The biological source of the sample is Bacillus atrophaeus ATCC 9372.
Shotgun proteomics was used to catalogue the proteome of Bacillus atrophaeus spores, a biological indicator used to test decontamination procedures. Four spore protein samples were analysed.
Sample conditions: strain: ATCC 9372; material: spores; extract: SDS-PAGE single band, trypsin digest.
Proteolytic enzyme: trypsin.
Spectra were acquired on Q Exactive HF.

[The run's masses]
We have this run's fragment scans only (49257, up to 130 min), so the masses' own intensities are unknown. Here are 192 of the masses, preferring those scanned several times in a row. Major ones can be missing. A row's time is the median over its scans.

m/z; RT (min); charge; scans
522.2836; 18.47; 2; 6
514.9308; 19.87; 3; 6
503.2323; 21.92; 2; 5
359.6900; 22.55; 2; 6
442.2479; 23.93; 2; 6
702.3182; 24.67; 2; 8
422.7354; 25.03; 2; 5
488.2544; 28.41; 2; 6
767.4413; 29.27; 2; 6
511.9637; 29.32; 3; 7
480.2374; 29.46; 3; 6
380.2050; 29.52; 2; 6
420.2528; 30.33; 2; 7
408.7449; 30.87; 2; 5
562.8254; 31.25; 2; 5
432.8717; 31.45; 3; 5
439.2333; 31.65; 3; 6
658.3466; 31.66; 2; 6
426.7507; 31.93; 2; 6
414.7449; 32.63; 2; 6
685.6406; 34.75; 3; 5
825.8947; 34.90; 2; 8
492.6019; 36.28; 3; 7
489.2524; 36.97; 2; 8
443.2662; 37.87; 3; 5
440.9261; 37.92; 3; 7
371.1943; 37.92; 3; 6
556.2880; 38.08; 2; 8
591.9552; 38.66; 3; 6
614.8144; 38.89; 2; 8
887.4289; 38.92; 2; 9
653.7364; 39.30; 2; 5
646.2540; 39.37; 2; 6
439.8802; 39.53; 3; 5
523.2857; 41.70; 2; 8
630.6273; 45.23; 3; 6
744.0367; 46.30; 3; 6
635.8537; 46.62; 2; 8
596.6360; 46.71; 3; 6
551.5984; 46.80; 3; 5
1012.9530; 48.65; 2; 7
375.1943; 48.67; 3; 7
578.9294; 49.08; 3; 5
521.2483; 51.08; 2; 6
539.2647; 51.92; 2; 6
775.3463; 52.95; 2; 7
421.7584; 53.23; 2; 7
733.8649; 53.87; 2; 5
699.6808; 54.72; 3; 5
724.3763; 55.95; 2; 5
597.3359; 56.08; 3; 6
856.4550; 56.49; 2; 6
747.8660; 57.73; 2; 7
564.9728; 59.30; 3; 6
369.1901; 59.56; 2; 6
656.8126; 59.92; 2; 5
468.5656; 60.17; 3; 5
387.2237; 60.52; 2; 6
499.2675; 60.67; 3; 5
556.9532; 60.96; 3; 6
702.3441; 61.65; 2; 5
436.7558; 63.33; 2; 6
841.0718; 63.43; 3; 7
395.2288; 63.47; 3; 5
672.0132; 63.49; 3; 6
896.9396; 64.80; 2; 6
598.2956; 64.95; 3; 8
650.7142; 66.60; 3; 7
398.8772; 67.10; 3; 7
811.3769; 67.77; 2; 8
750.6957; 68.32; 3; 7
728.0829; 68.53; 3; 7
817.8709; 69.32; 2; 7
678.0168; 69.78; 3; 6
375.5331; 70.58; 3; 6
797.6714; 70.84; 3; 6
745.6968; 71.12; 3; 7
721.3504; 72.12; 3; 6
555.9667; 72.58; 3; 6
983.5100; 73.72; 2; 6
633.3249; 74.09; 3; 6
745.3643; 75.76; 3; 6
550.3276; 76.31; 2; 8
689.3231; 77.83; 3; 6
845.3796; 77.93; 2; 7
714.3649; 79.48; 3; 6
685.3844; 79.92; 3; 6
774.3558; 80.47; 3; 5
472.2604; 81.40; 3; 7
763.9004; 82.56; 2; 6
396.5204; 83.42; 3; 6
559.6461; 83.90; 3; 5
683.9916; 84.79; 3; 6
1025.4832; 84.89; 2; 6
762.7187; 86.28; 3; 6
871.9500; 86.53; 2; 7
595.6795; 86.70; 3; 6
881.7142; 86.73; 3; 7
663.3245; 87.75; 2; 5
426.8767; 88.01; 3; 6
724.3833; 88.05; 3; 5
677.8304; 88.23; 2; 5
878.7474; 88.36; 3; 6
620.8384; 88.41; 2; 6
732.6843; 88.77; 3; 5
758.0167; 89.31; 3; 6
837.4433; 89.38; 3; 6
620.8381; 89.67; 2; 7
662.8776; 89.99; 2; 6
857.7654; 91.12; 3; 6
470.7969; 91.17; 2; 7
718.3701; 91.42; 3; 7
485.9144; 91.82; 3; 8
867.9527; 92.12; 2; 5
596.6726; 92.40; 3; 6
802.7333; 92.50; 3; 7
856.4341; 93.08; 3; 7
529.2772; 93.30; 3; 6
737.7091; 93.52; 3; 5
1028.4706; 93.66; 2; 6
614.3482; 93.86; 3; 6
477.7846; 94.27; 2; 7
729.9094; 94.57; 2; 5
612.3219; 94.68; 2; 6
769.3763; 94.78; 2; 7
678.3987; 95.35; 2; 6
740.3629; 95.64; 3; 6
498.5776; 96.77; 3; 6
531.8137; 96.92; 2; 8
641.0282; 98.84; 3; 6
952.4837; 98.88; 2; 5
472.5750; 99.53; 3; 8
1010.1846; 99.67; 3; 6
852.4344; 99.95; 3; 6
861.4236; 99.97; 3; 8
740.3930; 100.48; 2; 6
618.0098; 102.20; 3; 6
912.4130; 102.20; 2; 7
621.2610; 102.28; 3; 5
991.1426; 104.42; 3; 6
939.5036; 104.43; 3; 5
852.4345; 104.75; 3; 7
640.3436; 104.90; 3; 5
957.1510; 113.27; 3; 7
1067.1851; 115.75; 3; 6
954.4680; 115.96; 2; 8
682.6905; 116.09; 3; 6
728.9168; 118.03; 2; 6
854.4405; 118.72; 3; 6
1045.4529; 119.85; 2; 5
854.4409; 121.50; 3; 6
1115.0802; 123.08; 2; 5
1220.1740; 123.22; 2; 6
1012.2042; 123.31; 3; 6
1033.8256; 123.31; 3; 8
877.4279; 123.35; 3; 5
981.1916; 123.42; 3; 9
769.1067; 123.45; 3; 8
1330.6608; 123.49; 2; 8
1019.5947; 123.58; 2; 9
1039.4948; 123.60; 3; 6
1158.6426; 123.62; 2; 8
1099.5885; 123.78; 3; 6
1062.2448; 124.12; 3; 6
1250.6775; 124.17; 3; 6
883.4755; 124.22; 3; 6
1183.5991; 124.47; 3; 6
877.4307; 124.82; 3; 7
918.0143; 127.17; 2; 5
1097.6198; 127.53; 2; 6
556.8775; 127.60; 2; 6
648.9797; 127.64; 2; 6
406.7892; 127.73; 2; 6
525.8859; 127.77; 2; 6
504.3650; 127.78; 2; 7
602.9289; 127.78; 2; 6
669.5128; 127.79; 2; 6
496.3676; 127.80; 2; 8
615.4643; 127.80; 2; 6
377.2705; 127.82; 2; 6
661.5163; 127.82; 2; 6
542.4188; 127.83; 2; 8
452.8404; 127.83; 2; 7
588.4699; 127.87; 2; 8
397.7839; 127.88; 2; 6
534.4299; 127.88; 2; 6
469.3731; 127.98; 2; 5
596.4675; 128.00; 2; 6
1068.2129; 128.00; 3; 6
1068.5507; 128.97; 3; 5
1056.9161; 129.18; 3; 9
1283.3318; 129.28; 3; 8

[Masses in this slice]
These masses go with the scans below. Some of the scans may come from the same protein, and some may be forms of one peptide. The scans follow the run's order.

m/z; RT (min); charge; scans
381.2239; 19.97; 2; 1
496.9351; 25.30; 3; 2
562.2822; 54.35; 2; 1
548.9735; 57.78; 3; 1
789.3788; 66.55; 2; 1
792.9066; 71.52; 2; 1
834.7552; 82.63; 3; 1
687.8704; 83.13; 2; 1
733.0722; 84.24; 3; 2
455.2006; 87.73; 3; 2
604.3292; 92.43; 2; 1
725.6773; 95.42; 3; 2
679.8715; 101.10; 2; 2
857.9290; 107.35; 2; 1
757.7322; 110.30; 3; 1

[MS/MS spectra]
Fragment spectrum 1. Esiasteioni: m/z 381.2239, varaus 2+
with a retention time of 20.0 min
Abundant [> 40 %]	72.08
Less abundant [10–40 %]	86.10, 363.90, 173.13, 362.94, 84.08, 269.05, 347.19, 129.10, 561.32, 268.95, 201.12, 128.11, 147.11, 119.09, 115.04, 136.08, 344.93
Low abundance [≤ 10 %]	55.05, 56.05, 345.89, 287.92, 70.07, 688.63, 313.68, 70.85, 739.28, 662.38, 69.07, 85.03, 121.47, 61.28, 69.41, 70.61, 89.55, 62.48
Fragment matches: y1 = 147.11 | y3 = 347.19 | y5 = 561.32 | y6 = 662.38 | b2 = 201.12 | y1-18 = 129.10 | a2 = 173.13 | Imm-V = 72.08 | Imm-K-17 = 84.08 | Imm-L/I = 86.10
Proposed sequence: VTTIAEK
Confidence: 0.95
Competing matches: -
From: Glycine--tRNA ligase beta subunit (glyS, A0ABM5LYU8)

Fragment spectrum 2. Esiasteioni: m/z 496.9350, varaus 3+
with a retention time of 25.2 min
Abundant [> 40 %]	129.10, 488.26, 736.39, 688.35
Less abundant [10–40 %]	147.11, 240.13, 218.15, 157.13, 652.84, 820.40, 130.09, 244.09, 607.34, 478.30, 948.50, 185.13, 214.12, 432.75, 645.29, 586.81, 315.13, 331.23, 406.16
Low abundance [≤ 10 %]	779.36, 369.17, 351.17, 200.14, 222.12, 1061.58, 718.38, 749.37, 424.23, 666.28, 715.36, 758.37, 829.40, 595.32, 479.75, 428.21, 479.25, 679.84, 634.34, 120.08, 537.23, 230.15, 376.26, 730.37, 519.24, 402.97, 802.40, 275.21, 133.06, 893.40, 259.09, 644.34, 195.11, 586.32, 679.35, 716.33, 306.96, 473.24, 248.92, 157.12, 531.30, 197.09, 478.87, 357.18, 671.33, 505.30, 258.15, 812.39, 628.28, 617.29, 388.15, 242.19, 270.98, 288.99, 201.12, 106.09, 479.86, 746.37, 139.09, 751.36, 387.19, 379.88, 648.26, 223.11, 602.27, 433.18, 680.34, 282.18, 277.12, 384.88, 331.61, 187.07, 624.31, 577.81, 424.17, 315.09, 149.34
Fragment matches: y1 = 147.11 | y2 = 275.21 | y3 = 376.26 | y4 = 505.30 | y5 = 634.34 | y6 = 749.37 | y7 = 820.40 | y8 = 948.50 | y9 = 1061.58 | y9(2+) = 531.30 | y10(2+) = 595.32 | y11(2+) = 652.84 | y12(2+) = 688.35 | b2 = 185.13 | b4 = 428.21 | y1-18 = 129.10 | y1-17 = 130.09 | y7-18 = 802.40 | y10-18(2+) = 586.32 | y10-17(2+) = 586.81 | y12-18(2+) = 679.35 | y12-17(2+) = 679.84 | a2 = 157.13 | int ADQ = 315.13 | int DQL = 357.18
Proposed sequence: LADQLKADEETKK
Confidence: 0.99
Competing matches: -
From: Glycine--tRNA ligase beta subunit (glyS, A0ABM5LYU8)
Further peaks fit a co-eluting peptide: EKEEFIAK, 2+, precursor 497.27. Ions: y2 = 218.15 | b2 = 258.15 | y3 = 331.23 | y4 = 478.30 | y5 = 607.34 | y6 = 736.39

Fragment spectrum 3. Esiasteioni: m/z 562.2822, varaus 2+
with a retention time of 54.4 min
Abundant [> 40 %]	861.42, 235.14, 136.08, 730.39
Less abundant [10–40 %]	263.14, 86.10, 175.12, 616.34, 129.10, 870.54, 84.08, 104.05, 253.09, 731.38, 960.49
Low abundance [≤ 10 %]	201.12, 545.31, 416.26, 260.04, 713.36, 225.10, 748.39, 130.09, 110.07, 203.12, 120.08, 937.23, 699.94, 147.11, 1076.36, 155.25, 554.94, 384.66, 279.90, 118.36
Fragment matches: y1 = 175.12 | y3 = 416.26 | y4 = 545.31 | y5 = 616.34 | y6 = 730.39 | y7 = 861.42 | y8 = 960.49 | b2 = 263.14 | y6-17 = 713.36 | a2 = 235.14 | Imm-L/I = 86.10 | Imm-M = 104.05 | Imm-Y = 136.08
Proposed sequence: YVMNAEQIR
Confidence: 0.99
Competing matches: -
From: Glycine--tRNA ligase beta subunit (glyS, A0ABM5LYU8)

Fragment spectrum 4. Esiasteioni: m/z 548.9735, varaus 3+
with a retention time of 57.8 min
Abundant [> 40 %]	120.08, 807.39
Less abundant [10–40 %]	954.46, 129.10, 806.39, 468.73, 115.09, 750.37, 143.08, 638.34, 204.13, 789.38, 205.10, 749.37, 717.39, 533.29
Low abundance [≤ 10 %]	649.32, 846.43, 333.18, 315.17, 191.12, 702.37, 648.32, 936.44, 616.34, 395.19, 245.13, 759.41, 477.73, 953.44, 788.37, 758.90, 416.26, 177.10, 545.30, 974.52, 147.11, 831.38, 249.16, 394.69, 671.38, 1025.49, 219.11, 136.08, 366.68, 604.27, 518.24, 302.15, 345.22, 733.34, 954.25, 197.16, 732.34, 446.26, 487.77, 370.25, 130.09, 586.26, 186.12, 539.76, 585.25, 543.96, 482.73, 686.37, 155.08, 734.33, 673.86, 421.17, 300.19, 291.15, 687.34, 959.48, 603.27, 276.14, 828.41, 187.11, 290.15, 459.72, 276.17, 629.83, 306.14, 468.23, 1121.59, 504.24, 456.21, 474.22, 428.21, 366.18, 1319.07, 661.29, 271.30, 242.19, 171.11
Fragment matches: y3 = 345.22 | y4 = 416.26 | y5 = 545.30 | y6 = 616.34 | y7 = 717.39 | y8 = 846.43 | y9 = 974.52 | y9(2+) = 487.77 | y10 = 1121.59 | y12(2+) = 638.34 | y13(2+) = 673.86 | y14(2+) = 702.37 | y15(2+) = 758.90 | b2 = 242.19 | b4 = 370.25 | b7 = 671.38 | y8-18 = 828.41 | y12-17(2+) = 629.83 | int PGF = 302.15 | Imm-F = 120.08 | y15(2+) 13C = 759.41
Proposed sequence: KLGAPGFKETAEALGR
Confidence: 0.99
Competing matches: -
From: Glycine--tRNA ligase beta subunit (glyS, A0ABM5LYU8)
Further peaks fit a co-eluting peptide: AAFGTDSLEGK, 2+, precursor 548.27. Ions: b2 = 143.08 | y1 = 147.11 | y2 = 204.13 | b3 = 290.15 | y3 = 333.18 | y5 = 533.29 | y6 = 648.32 | y7 = 749.37 | y8 = 806.39

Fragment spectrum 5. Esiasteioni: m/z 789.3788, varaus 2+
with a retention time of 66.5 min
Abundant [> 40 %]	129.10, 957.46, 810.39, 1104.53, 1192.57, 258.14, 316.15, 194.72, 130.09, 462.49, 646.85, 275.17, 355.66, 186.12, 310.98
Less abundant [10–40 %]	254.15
Fragment matches: y2 = 275.17 | y6 = 810.39 | y7 = 957.46 | y8 = 1104.53 | b3 = 316.15 | y1-18 = 129.10 | y1-17 = 130.09 | y2-17 = 258.14
Proposed sequence: LSDASFFYKEDQK
Confidence: 0.90
Competing matches: -
From: Glycine--tRNA ligase beta subunit (glyS, A0ABM5LYU8)

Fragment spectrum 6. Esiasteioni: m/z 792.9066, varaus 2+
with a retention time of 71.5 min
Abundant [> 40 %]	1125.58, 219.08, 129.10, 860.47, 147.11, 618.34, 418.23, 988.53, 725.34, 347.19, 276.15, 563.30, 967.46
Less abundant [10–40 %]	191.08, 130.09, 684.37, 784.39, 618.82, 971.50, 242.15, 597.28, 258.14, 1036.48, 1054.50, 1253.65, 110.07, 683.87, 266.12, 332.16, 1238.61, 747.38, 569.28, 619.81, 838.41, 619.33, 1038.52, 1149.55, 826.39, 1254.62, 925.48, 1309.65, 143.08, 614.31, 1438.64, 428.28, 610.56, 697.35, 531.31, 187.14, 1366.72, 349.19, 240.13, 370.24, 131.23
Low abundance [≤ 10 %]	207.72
Fragment matches: y1 = 147.11 | y2 = 276.15 | y3 = 347.19 | y4 = 418.23 | y5 = 531.31 | y6 = 618.34 | y7 = 747.38 | y8 = 860.47 | y9 = 988.53 | y10 = 1125.58 | y10(2+) = 563.30 | y11 = 1253.65 | y12 = 1366.72 | y12(2+) = 683.87 | b2 = 219.08 | b3 = 332.16 | b5 = 597.28 | b6 = 725.34 | b7 = 838.41 | b8 = 967.46 | b9 = 1054.50 | b11 = 1238.61 | b11(2+) = 619.81 | b12 = 1309.65 | y1-18 = 129.10 | y1-17 = 130.09 | y2-18 = 258.14 | y9-17 = 971.50 | y11-17(2+) = 618.82 | b9-18 = 1036.48 | a2 = 191.08 | a5 = 569.28 | precursor-17(2+) = 784.39 | int AA = 143.08 | int IQ = 242.15 | int QH = 266.12 | Imm-H = 110.07 | y12(2+) 13C = 684.37
Proposed sequence: SMIQHQLESIAAEK
Confidence: 0.99
Competing matches: -
From: Glycine--tRNA ligase beta subunit (glyS, A0ABM5LYU8)

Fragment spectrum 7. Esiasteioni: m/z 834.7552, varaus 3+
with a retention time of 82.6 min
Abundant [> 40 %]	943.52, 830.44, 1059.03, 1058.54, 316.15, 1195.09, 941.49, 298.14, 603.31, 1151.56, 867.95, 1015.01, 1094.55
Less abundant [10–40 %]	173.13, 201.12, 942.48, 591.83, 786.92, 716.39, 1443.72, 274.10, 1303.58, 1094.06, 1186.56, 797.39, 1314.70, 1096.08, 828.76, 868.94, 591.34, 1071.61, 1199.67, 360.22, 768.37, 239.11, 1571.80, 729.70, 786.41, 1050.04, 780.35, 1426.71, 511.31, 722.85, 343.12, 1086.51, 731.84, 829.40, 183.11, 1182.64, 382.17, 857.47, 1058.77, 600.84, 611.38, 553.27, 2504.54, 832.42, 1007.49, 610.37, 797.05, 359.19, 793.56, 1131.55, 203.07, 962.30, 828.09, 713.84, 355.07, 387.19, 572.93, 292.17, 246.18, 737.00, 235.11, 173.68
Fragment matches: y2 = 246.18 | y3 = 360.22 | y5 = 603.31 | y6 = 716.39 | y7 = 830.44 | y8 = 943.52 | y9 = 1071.61 | y10 = 1199.67 | y11 = 1314.70 | y12 = 1443.72 | y13(2+) = 786.41 | y14(2+) = 867.95 | y15(2+) = 941.49 | y16(2+) = 1015.01 | y17(2+) = 1058.54 | y18(2+) = 1094.06 | y18(3+) = 729.70 | y19(2+) = 1151.56 | y20(2+) = 1195.09 | b2 = 201.12 | b3 = 316.15 | b4 = 387.19 | b7 = 768.37 | b11 = 1303.58 | b17(2+) = 1007.49 | y10-17 = 1182.64 | y10-18(2+) = 591.34 | y10-17(2+) = 591.83 | y12-17 = 1426.71 | y17-17(2+) = 1050.04 | y20-17(2+) = 1186.56 | b2-18 = 183.11 | b3-18 = 298.14 | a2 = 173.13 | a4 = 359.19 | precursor-18(3+) = 828.76 | int SD = 203.07 | int SDA = 274.10 | int YK = 292.17 | int SFF = 382.17 | y13(2+) 13C = 786.92
Proposed sequence: LSDASFFYKEDQKLNINENVK
Confidence: 0.99
Competing matches: -
From: Glycine--tRNA ligase beta subunit (glyS, A0ABM5LYU8)

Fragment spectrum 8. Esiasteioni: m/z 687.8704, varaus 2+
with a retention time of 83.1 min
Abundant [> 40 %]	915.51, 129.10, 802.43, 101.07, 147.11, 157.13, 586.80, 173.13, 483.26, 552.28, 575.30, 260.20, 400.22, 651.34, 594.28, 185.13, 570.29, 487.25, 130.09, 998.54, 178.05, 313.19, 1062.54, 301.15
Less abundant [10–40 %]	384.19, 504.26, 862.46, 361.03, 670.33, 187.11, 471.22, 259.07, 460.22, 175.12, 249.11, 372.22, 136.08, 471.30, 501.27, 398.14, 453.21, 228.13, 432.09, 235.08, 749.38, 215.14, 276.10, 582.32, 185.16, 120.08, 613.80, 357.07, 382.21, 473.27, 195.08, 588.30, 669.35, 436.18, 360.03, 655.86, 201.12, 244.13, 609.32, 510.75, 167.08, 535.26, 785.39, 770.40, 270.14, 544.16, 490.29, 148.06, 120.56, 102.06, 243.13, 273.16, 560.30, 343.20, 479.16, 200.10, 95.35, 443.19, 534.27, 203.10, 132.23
Fragment matches: y1 = 147.11 | y2 = 260.20 | y4 = 504.26 | y5 = 575.30 | y7 = 802.43 | y8 = 915.51 | y9 = 1062.54 | b2 = 185.13 | b3 = 313.19 | b4 = 460.22 | y1-18 = 129.10 | y1-17 = 130.09 | y10-18(2+) = 586.80 | a2 = 157.13 | Imm-Q = 101.07 | Imm-E = 102.06
Proposed sequence: LAQM[Oxidation]INLADEIK
Confidence: 0.99
Competing matches: -
From: Glycine--tRNA ligase beta subunit (glyS, A0ABM5LYU8)

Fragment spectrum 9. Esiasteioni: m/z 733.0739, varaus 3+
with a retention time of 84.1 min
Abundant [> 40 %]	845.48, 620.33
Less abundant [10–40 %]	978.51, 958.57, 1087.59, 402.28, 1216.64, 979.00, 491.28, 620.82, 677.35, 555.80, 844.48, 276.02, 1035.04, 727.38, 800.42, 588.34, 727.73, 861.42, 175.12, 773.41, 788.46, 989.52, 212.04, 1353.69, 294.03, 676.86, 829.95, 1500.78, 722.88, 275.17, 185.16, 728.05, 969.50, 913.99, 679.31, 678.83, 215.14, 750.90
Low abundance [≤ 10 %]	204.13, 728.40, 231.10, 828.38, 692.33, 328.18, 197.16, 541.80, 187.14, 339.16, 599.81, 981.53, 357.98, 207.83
Fragment matches: y1 = 175.12 | y3 = 402.28 | y5 = 588.34 | y7 = 788.46 | y8 = 845.48 | y9 = 958.57 | y10 = 1087.59 | y11 = 1216.64 | y12 = 1353.69 | y12(2+) = 677.35 | y13 = 1500.78 | y13(2+) = 750.90 | y14(2+) = 800.42 | y16(2+) = 913.99 | y17(2+) = 978.51 | y18(2+) = 1035.04 | b7 = 844.48 | b8 = 981.53 | b8(2+) = 491.28 | b9(2+) = 555.80 | b10(2+) = 620.33 | b11(2+) = 676.86 | y11-18(2+) = 599.81 | y17-18(2+) = 969.50 | precursor-17(3+) = 727.38
Proposed sequence: KLENIVFHEELGSLADKVR
Confidence: 0.99
Competing matches: -
From: Glycine--tRNA ligase beta subunit (glyS, A0ABM5LYU8)

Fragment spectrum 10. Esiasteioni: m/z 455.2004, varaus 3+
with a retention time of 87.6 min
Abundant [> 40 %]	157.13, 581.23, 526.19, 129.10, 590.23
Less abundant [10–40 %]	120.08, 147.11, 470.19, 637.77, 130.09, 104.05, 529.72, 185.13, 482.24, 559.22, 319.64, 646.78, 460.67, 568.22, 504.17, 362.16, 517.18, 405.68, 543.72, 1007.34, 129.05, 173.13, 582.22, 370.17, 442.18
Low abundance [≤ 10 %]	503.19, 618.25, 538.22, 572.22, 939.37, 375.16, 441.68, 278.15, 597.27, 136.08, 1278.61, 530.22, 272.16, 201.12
Fragment matches: no ion series assigned
Proposed sequence: unknown

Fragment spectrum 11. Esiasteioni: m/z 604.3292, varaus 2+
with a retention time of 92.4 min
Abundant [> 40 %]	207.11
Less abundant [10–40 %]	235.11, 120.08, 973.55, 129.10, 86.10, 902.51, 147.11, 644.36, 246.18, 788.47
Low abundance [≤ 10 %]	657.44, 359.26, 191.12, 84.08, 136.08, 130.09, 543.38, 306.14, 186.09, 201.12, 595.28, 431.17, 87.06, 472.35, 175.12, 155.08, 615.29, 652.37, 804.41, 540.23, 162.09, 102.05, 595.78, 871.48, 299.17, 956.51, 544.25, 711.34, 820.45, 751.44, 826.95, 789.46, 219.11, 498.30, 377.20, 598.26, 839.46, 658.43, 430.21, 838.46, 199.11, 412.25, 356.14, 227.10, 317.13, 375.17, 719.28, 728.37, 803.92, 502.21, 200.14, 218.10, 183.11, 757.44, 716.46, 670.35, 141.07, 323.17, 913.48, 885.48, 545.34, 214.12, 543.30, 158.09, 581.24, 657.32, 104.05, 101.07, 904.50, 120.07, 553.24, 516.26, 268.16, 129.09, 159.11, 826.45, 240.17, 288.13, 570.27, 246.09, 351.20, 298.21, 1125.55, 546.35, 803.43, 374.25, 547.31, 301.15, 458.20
Fragment matches: y1 = 147.11 | y2 = 246.18 | y3 = 359.26 | y4 = 472.35 | y5 = 543.38 | y7 = 788.47 | y8 = 902.51 | y9 = 973.55 | b2 = 235.11 | b3 = 306.14 | y1-18 = 129.10 | y1-17 = 130.09 | y8-17 = 885.48 | y9-17 = 956.51 | b3-18 = 288.13 | b7-17 = 719.28 | a2 = 207.11 | int AN-28 = 158.09 | int AN = 186.09 | int FA-28 = 191.12 | int NM-28 = 218.10 | int FA = 219.11 | int NM = 246.09 | int ALI = 298.21 | int NAL = 299.17 | int ANM = 317.13 | int NALI = 412.25 | int MNAL = 430.21 | int ANMN = 431.17 | Imm-K-17 = 84.08 | Imm-L/I = 86.10 | Imm-N = 87.06 | Imm-M = 104.05 | Imm-F = 120.08
Proposed sequence: SFANMNALIVK
Confidence: 0.99
Competing matches: -
From: Glycine--tRNA ligase beta subunit (glyS, A0ABM5LYU8)

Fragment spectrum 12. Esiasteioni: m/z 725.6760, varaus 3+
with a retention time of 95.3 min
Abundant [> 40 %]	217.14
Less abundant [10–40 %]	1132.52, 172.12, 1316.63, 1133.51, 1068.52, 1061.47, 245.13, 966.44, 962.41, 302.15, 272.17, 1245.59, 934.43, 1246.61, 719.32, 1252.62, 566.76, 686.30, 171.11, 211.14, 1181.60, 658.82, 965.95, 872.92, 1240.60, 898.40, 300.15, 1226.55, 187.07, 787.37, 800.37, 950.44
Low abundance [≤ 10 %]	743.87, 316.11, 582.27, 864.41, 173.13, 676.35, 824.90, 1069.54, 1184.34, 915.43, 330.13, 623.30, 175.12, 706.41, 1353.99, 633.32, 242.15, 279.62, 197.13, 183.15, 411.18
Fragment matches: y1 = 175.12 | y2 = 272.17 | y4 = 582.27 | y5 = 719.32 | y7 = 962.41 | y8 = 1061.47 | y9 = 1132.52 | y9(2+) = 566.76 | y10 = 1245.59 | y10(2+) = 623.30 | y11 = 1316.63 | y11(2+) = 658.82 | y13(2+) = 743.87 | y15(2+) = 872.92 | y17(2+) = 965.95 | b2 = 245.13 | b3 = 302.15 | y9-64 = 1068.52 | y10-64 = 1181.60 | y15-17(2+) = 864.41 | a2 = 217.14 | int LG = 171.11 | int GE = 187.07 | int AVA = 242.15 | int LGE = 300.15 | int GEE = 316.11 | int EEA = 330.13
Proposed sequence: MLGEEEAVAIAVNEHYM[Oxidation]PR
Confidence: 0.99
Competing matches: -
From: Glycine--tRNA ligase beta subunit (glyS, A0ABM5LYU8)

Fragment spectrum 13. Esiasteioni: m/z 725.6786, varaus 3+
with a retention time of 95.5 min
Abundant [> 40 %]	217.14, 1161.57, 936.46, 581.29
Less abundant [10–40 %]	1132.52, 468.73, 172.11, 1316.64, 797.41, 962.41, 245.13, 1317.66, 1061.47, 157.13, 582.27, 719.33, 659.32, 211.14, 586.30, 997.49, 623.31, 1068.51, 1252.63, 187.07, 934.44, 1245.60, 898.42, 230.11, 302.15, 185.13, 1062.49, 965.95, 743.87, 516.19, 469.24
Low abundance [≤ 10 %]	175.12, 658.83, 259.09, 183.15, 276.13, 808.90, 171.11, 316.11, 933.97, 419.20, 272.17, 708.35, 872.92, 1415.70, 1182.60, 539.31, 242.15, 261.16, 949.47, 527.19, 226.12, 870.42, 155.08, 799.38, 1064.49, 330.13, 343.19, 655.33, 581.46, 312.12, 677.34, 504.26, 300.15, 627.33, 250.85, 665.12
The same precursor as scan 12 and at about the same time. Recurring here: that scan's y9, y10, y10(2+), y11, y11(2+), y13(2+), y15(2+) and y17(2+).
Fragment matches: y1 = 175.12 | y2 = 272.17 | y3 = 419.20 | y4 = 582.27 | y5 = 719.33 | y7 = 962.41 | y8 = 1061.47 | y9 = 1132.52 | y10 = 1245.60 | y10(2+) = 623.31 | y11 = 1316.64 | y11(2+) = 658.83 | y12 = 1415.70 | y12(2+) = 708.35 | y13(2+) = 743.87 | y15(2+) = 872.92 | y17(2+) = 965.95 | b2 = 245.13 | b3 = 302.15 | y5-64 = 655.33 | y7-64 = 898.42 | y8-64 = 997.49 | y9-64 = 1068.51 | y14-18(2+) = 799.38 | a2 = 217.14 | int AVA = 242.15 | int LGE = 300.15 | int EEA-18 = 312.12 | int GEE = 316.11 | int EEA = 330.13
Proposed sequence: MLGEEEAVAIAVNEHYM[Oxidation]PR
Confidence: 0.99
Competing matches: -
From: Glycine--tRNA ligase beta subunit (glyS, A0ABM5LYU8)

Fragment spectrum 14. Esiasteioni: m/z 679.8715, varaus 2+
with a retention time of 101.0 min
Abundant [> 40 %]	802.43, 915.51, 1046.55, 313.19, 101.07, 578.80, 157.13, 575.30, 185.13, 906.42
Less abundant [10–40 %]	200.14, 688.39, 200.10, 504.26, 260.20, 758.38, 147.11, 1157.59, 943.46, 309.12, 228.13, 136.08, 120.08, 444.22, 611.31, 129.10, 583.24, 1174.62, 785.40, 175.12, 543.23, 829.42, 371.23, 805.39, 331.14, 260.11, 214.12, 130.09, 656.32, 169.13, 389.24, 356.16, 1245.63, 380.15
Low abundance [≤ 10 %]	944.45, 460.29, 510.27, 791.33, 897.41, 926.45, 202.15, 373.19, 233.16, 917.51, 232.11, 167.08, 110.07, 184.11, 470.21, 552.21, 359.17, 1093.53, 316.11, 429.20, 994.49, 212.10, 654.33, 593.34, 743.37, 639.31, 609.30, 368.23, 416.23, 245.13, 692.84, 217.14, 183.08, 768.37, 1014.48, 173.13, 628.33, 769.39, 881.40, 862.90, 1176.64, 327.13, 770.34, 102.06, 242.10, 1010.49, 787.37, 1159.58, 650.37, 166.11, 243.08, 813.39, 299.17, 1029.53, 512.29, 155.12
Compared with scan 8, the neutral mass is about 16.00 Da lighter. Recurring here: scan 8's b2, b3, y1, y2, y4, y5, y7 and y8. Shifted by that mass: scan 8's b4 to 444.22, y9 to 1046.55.
Fragment matches: y1 = 147.11 | y2 = 260.20 | y3 = 389.24 | y4 = 504.26 | y5 = 575.30 | y6 = 688.39 | y7 = 802.43 | y8 = 915.51 | y9 = 1046.55 | y10 = 1174.62 | y11 = 1245.63 | b2 = 185.13 | b3 = 313.19 | b4 = 444.22 | y1-18 = 129.10 | y1-17 = 130.09 | y3-18 = 371.23 | y7-17 = 785.40 | y9-17 = 1029.53 | y10-17 = 1157.59 | y10-18(2+) = 578.80 | b6-17 = 654.33 | a2 = 157.13 | a4 = 416.23 | int AQ = 200.10 | int IN-28 = 200.14 | int MI-28 = 217.14 | int IN = 228.13 | int QM-28 = 232.11 | int MI = 245.13 | int QM = 260.11 | int NLA = 299.17 | int ADE = 316.11 | int AQM = 331.14 | int MIN = 359.17 | int QMI = 373.19 | int LADE = 429.20 | Imm-Q = 101.07 | Imm-E = 102.06
Proposed sequence: LAQMINLADEIK
Confidence: 0.99
Competing matches: -
From: Glycine--tRNA ligase beta subunit (glyS, A0ABM5LYU8)

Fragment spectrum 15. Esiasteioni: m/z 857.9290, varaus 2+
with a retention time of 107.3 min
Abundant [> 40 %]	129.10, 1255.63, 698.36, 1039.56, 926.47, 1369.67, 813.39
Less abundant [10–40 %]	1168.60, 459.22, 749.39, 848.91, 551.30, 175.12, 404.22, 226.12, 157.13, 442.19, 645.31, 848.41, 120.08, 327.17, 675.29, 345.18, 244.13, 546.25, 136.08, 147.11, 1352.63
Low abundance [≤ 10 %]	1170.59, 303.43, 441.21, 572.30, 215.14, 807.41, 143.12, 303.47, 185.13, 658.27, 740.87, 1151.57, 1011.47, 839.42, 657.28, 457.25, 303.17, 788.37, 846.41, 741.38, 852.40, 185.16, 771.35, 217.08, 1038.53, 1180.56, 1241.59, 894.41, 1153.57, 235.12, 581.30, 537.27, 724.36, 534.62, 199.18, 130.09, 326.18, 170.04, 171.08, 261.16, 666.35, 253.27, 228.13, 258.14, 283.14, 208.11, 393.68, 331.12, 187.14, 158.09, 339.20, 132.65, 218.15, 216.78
Fragment matches: y1 = 175.12 | y2 = 303.17 | y3 = 404.22 | y4 = 551.30 | y5 = 698.36 | y6 = 813.39 | y7 = 926.47 | y8 = 1039.56 | y9 = 1168.60 | y10 = 1255.63 | y11 = 1369.67 | y12(2+) = 749.39 | b2 = 217.08 | b3 = 345.18 | b4 = 459.22 | b5 = 546.25 | b6 = 675.29 | b7 = 788.37 | y1-17 = 158.09 | y9-17 = 1151.57 | y11-17 = 1352.63 | y12-17(2+) = 740.87 | b3-18 = 327.17 | b4-18 = 441.21 | b4-17 = 442.19 | b6-18 = 657.28 | b6-17 = 658.27 | b7-17 = 771.35 | precursor-18(2+) = 848.41 | precursor-17(2+) = 848.91 | int DK = 244.13 | Imm-F = 120.08
Proposed sequence: TDKNSELLDFFTQR selected as M+1
Confidence: 0.99
Competing matches: -
From: Glycine--tRNA ligase beta subunit (glyS, A0ABM5LYU8)

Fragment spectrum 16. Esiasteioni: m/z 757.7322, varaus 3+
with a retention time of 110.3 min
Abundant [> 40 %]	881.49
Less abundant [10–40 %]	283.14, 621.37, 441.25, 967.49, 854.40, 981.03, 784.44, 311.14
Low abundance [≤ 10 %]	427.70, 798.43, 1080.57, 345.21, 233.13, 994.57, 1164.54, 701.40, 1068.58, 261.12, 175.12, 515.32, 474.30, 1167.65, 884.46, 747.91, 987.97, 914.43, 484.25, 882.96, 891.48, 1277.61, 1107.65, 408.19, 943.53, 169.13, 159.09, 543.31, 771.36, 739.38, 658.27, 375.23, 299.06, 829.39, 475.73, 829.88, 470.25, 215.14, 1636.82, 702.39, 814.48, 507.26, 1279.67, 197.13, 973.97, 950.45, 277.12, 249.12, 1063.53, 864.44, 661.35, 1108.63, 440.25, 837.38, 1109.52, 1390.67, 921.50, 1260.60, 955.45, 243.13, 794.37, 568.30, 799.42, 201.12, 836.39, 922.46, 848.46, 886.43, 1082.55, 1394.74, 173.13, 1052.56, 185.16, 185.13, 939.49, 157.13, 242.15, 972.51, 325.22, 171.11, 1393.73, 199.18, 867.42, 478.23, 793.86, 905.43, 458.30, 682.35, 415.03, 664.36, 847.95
Fragment matches: y1 = 175.12 | y3 = 375.23 | y4 = 474.30 | y5 = 621.37 | y6 = 784.44 | y7 = 881.49 | y7(2+) = 441.25 | y8 = 994.57 | y9 = 1107.65 | y12 = 1393.73 | y14 = 1636.82 | y15(2+) = 882.96 | y17(2+) = 981.03 | b2 = 311.14 | b3 = 408.19 | b4 = 507.26 | b10 = 1164.54 | b11 = 1277.61 | y17-17(2+) = 972.51 | b11-17 = 1260.60 | a2 = 283.14 | int PV-28 = 169.13 | int VT-28 = 173.13 | int PV = 197.13 | int VT = 201.12 | int PY-28 = 233.13 | int PY = 261.12 | int PVK = 325.22 | int PVKD = 440.25 | int PVKDQN = 682.35 | y12 13C = 1394.74
Proposed sequence: YFPVKDQNGDLLPYFVTVR
Confidence: 0.99
Competing matches: -
From: Glycine--tRNA ligase beta subunit (glyS, A0ABM5LYU8)

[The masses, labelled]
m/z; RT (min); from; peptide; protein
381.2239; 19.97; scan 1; VTTIAEK; glyS
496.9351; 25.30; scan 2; LADQLKADEETKK; glyS
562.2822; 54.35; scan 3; YVMNAEQIR; glyS
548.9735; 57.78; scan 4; KLGAPGFKETAEALGR; glyS
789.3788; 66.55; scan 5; LSDASFFYKEDQK; glyS
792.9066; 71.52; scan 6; SMIQHQLESIAAEK; glyS
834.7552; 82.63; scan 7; LSDASFFYKEDQKLNINENVK; glyS
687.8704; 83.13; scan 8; LAQM[Oxidation]INLADEIK; glyS
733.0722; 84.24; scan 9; KLENIVFHEELGSLADKVR; glyS
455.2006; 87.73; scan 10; unknown; -
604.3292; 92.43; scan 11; SFANMNALIVK; glyS
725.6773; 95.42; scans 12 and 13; MLGEEEAVAIAVNEHYM[Oxidation]PR; glyS
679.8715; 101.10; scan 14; LAQMINLADEIK; glyS
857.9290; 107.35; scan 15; TDKNSELLDFFTQR selected as M+1; glyS
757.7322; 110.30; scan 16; YFPVKDQNGDLLPYFVTVR; glyS

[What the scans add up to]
- Scans 1, 2, 3, 4, 5, 6, 7, 8, 9, 11, 12, 13, 14, 15 and 16: 13 peptides of Glycine--tRNA ligase beta subunit (glyS, A0ABM5LYU8). These scans cover residues 221-234, 284-302, 324-363, 365-384, 419-437, 509-522, 525-533, 561-576 and 657-679 of its 679 residues.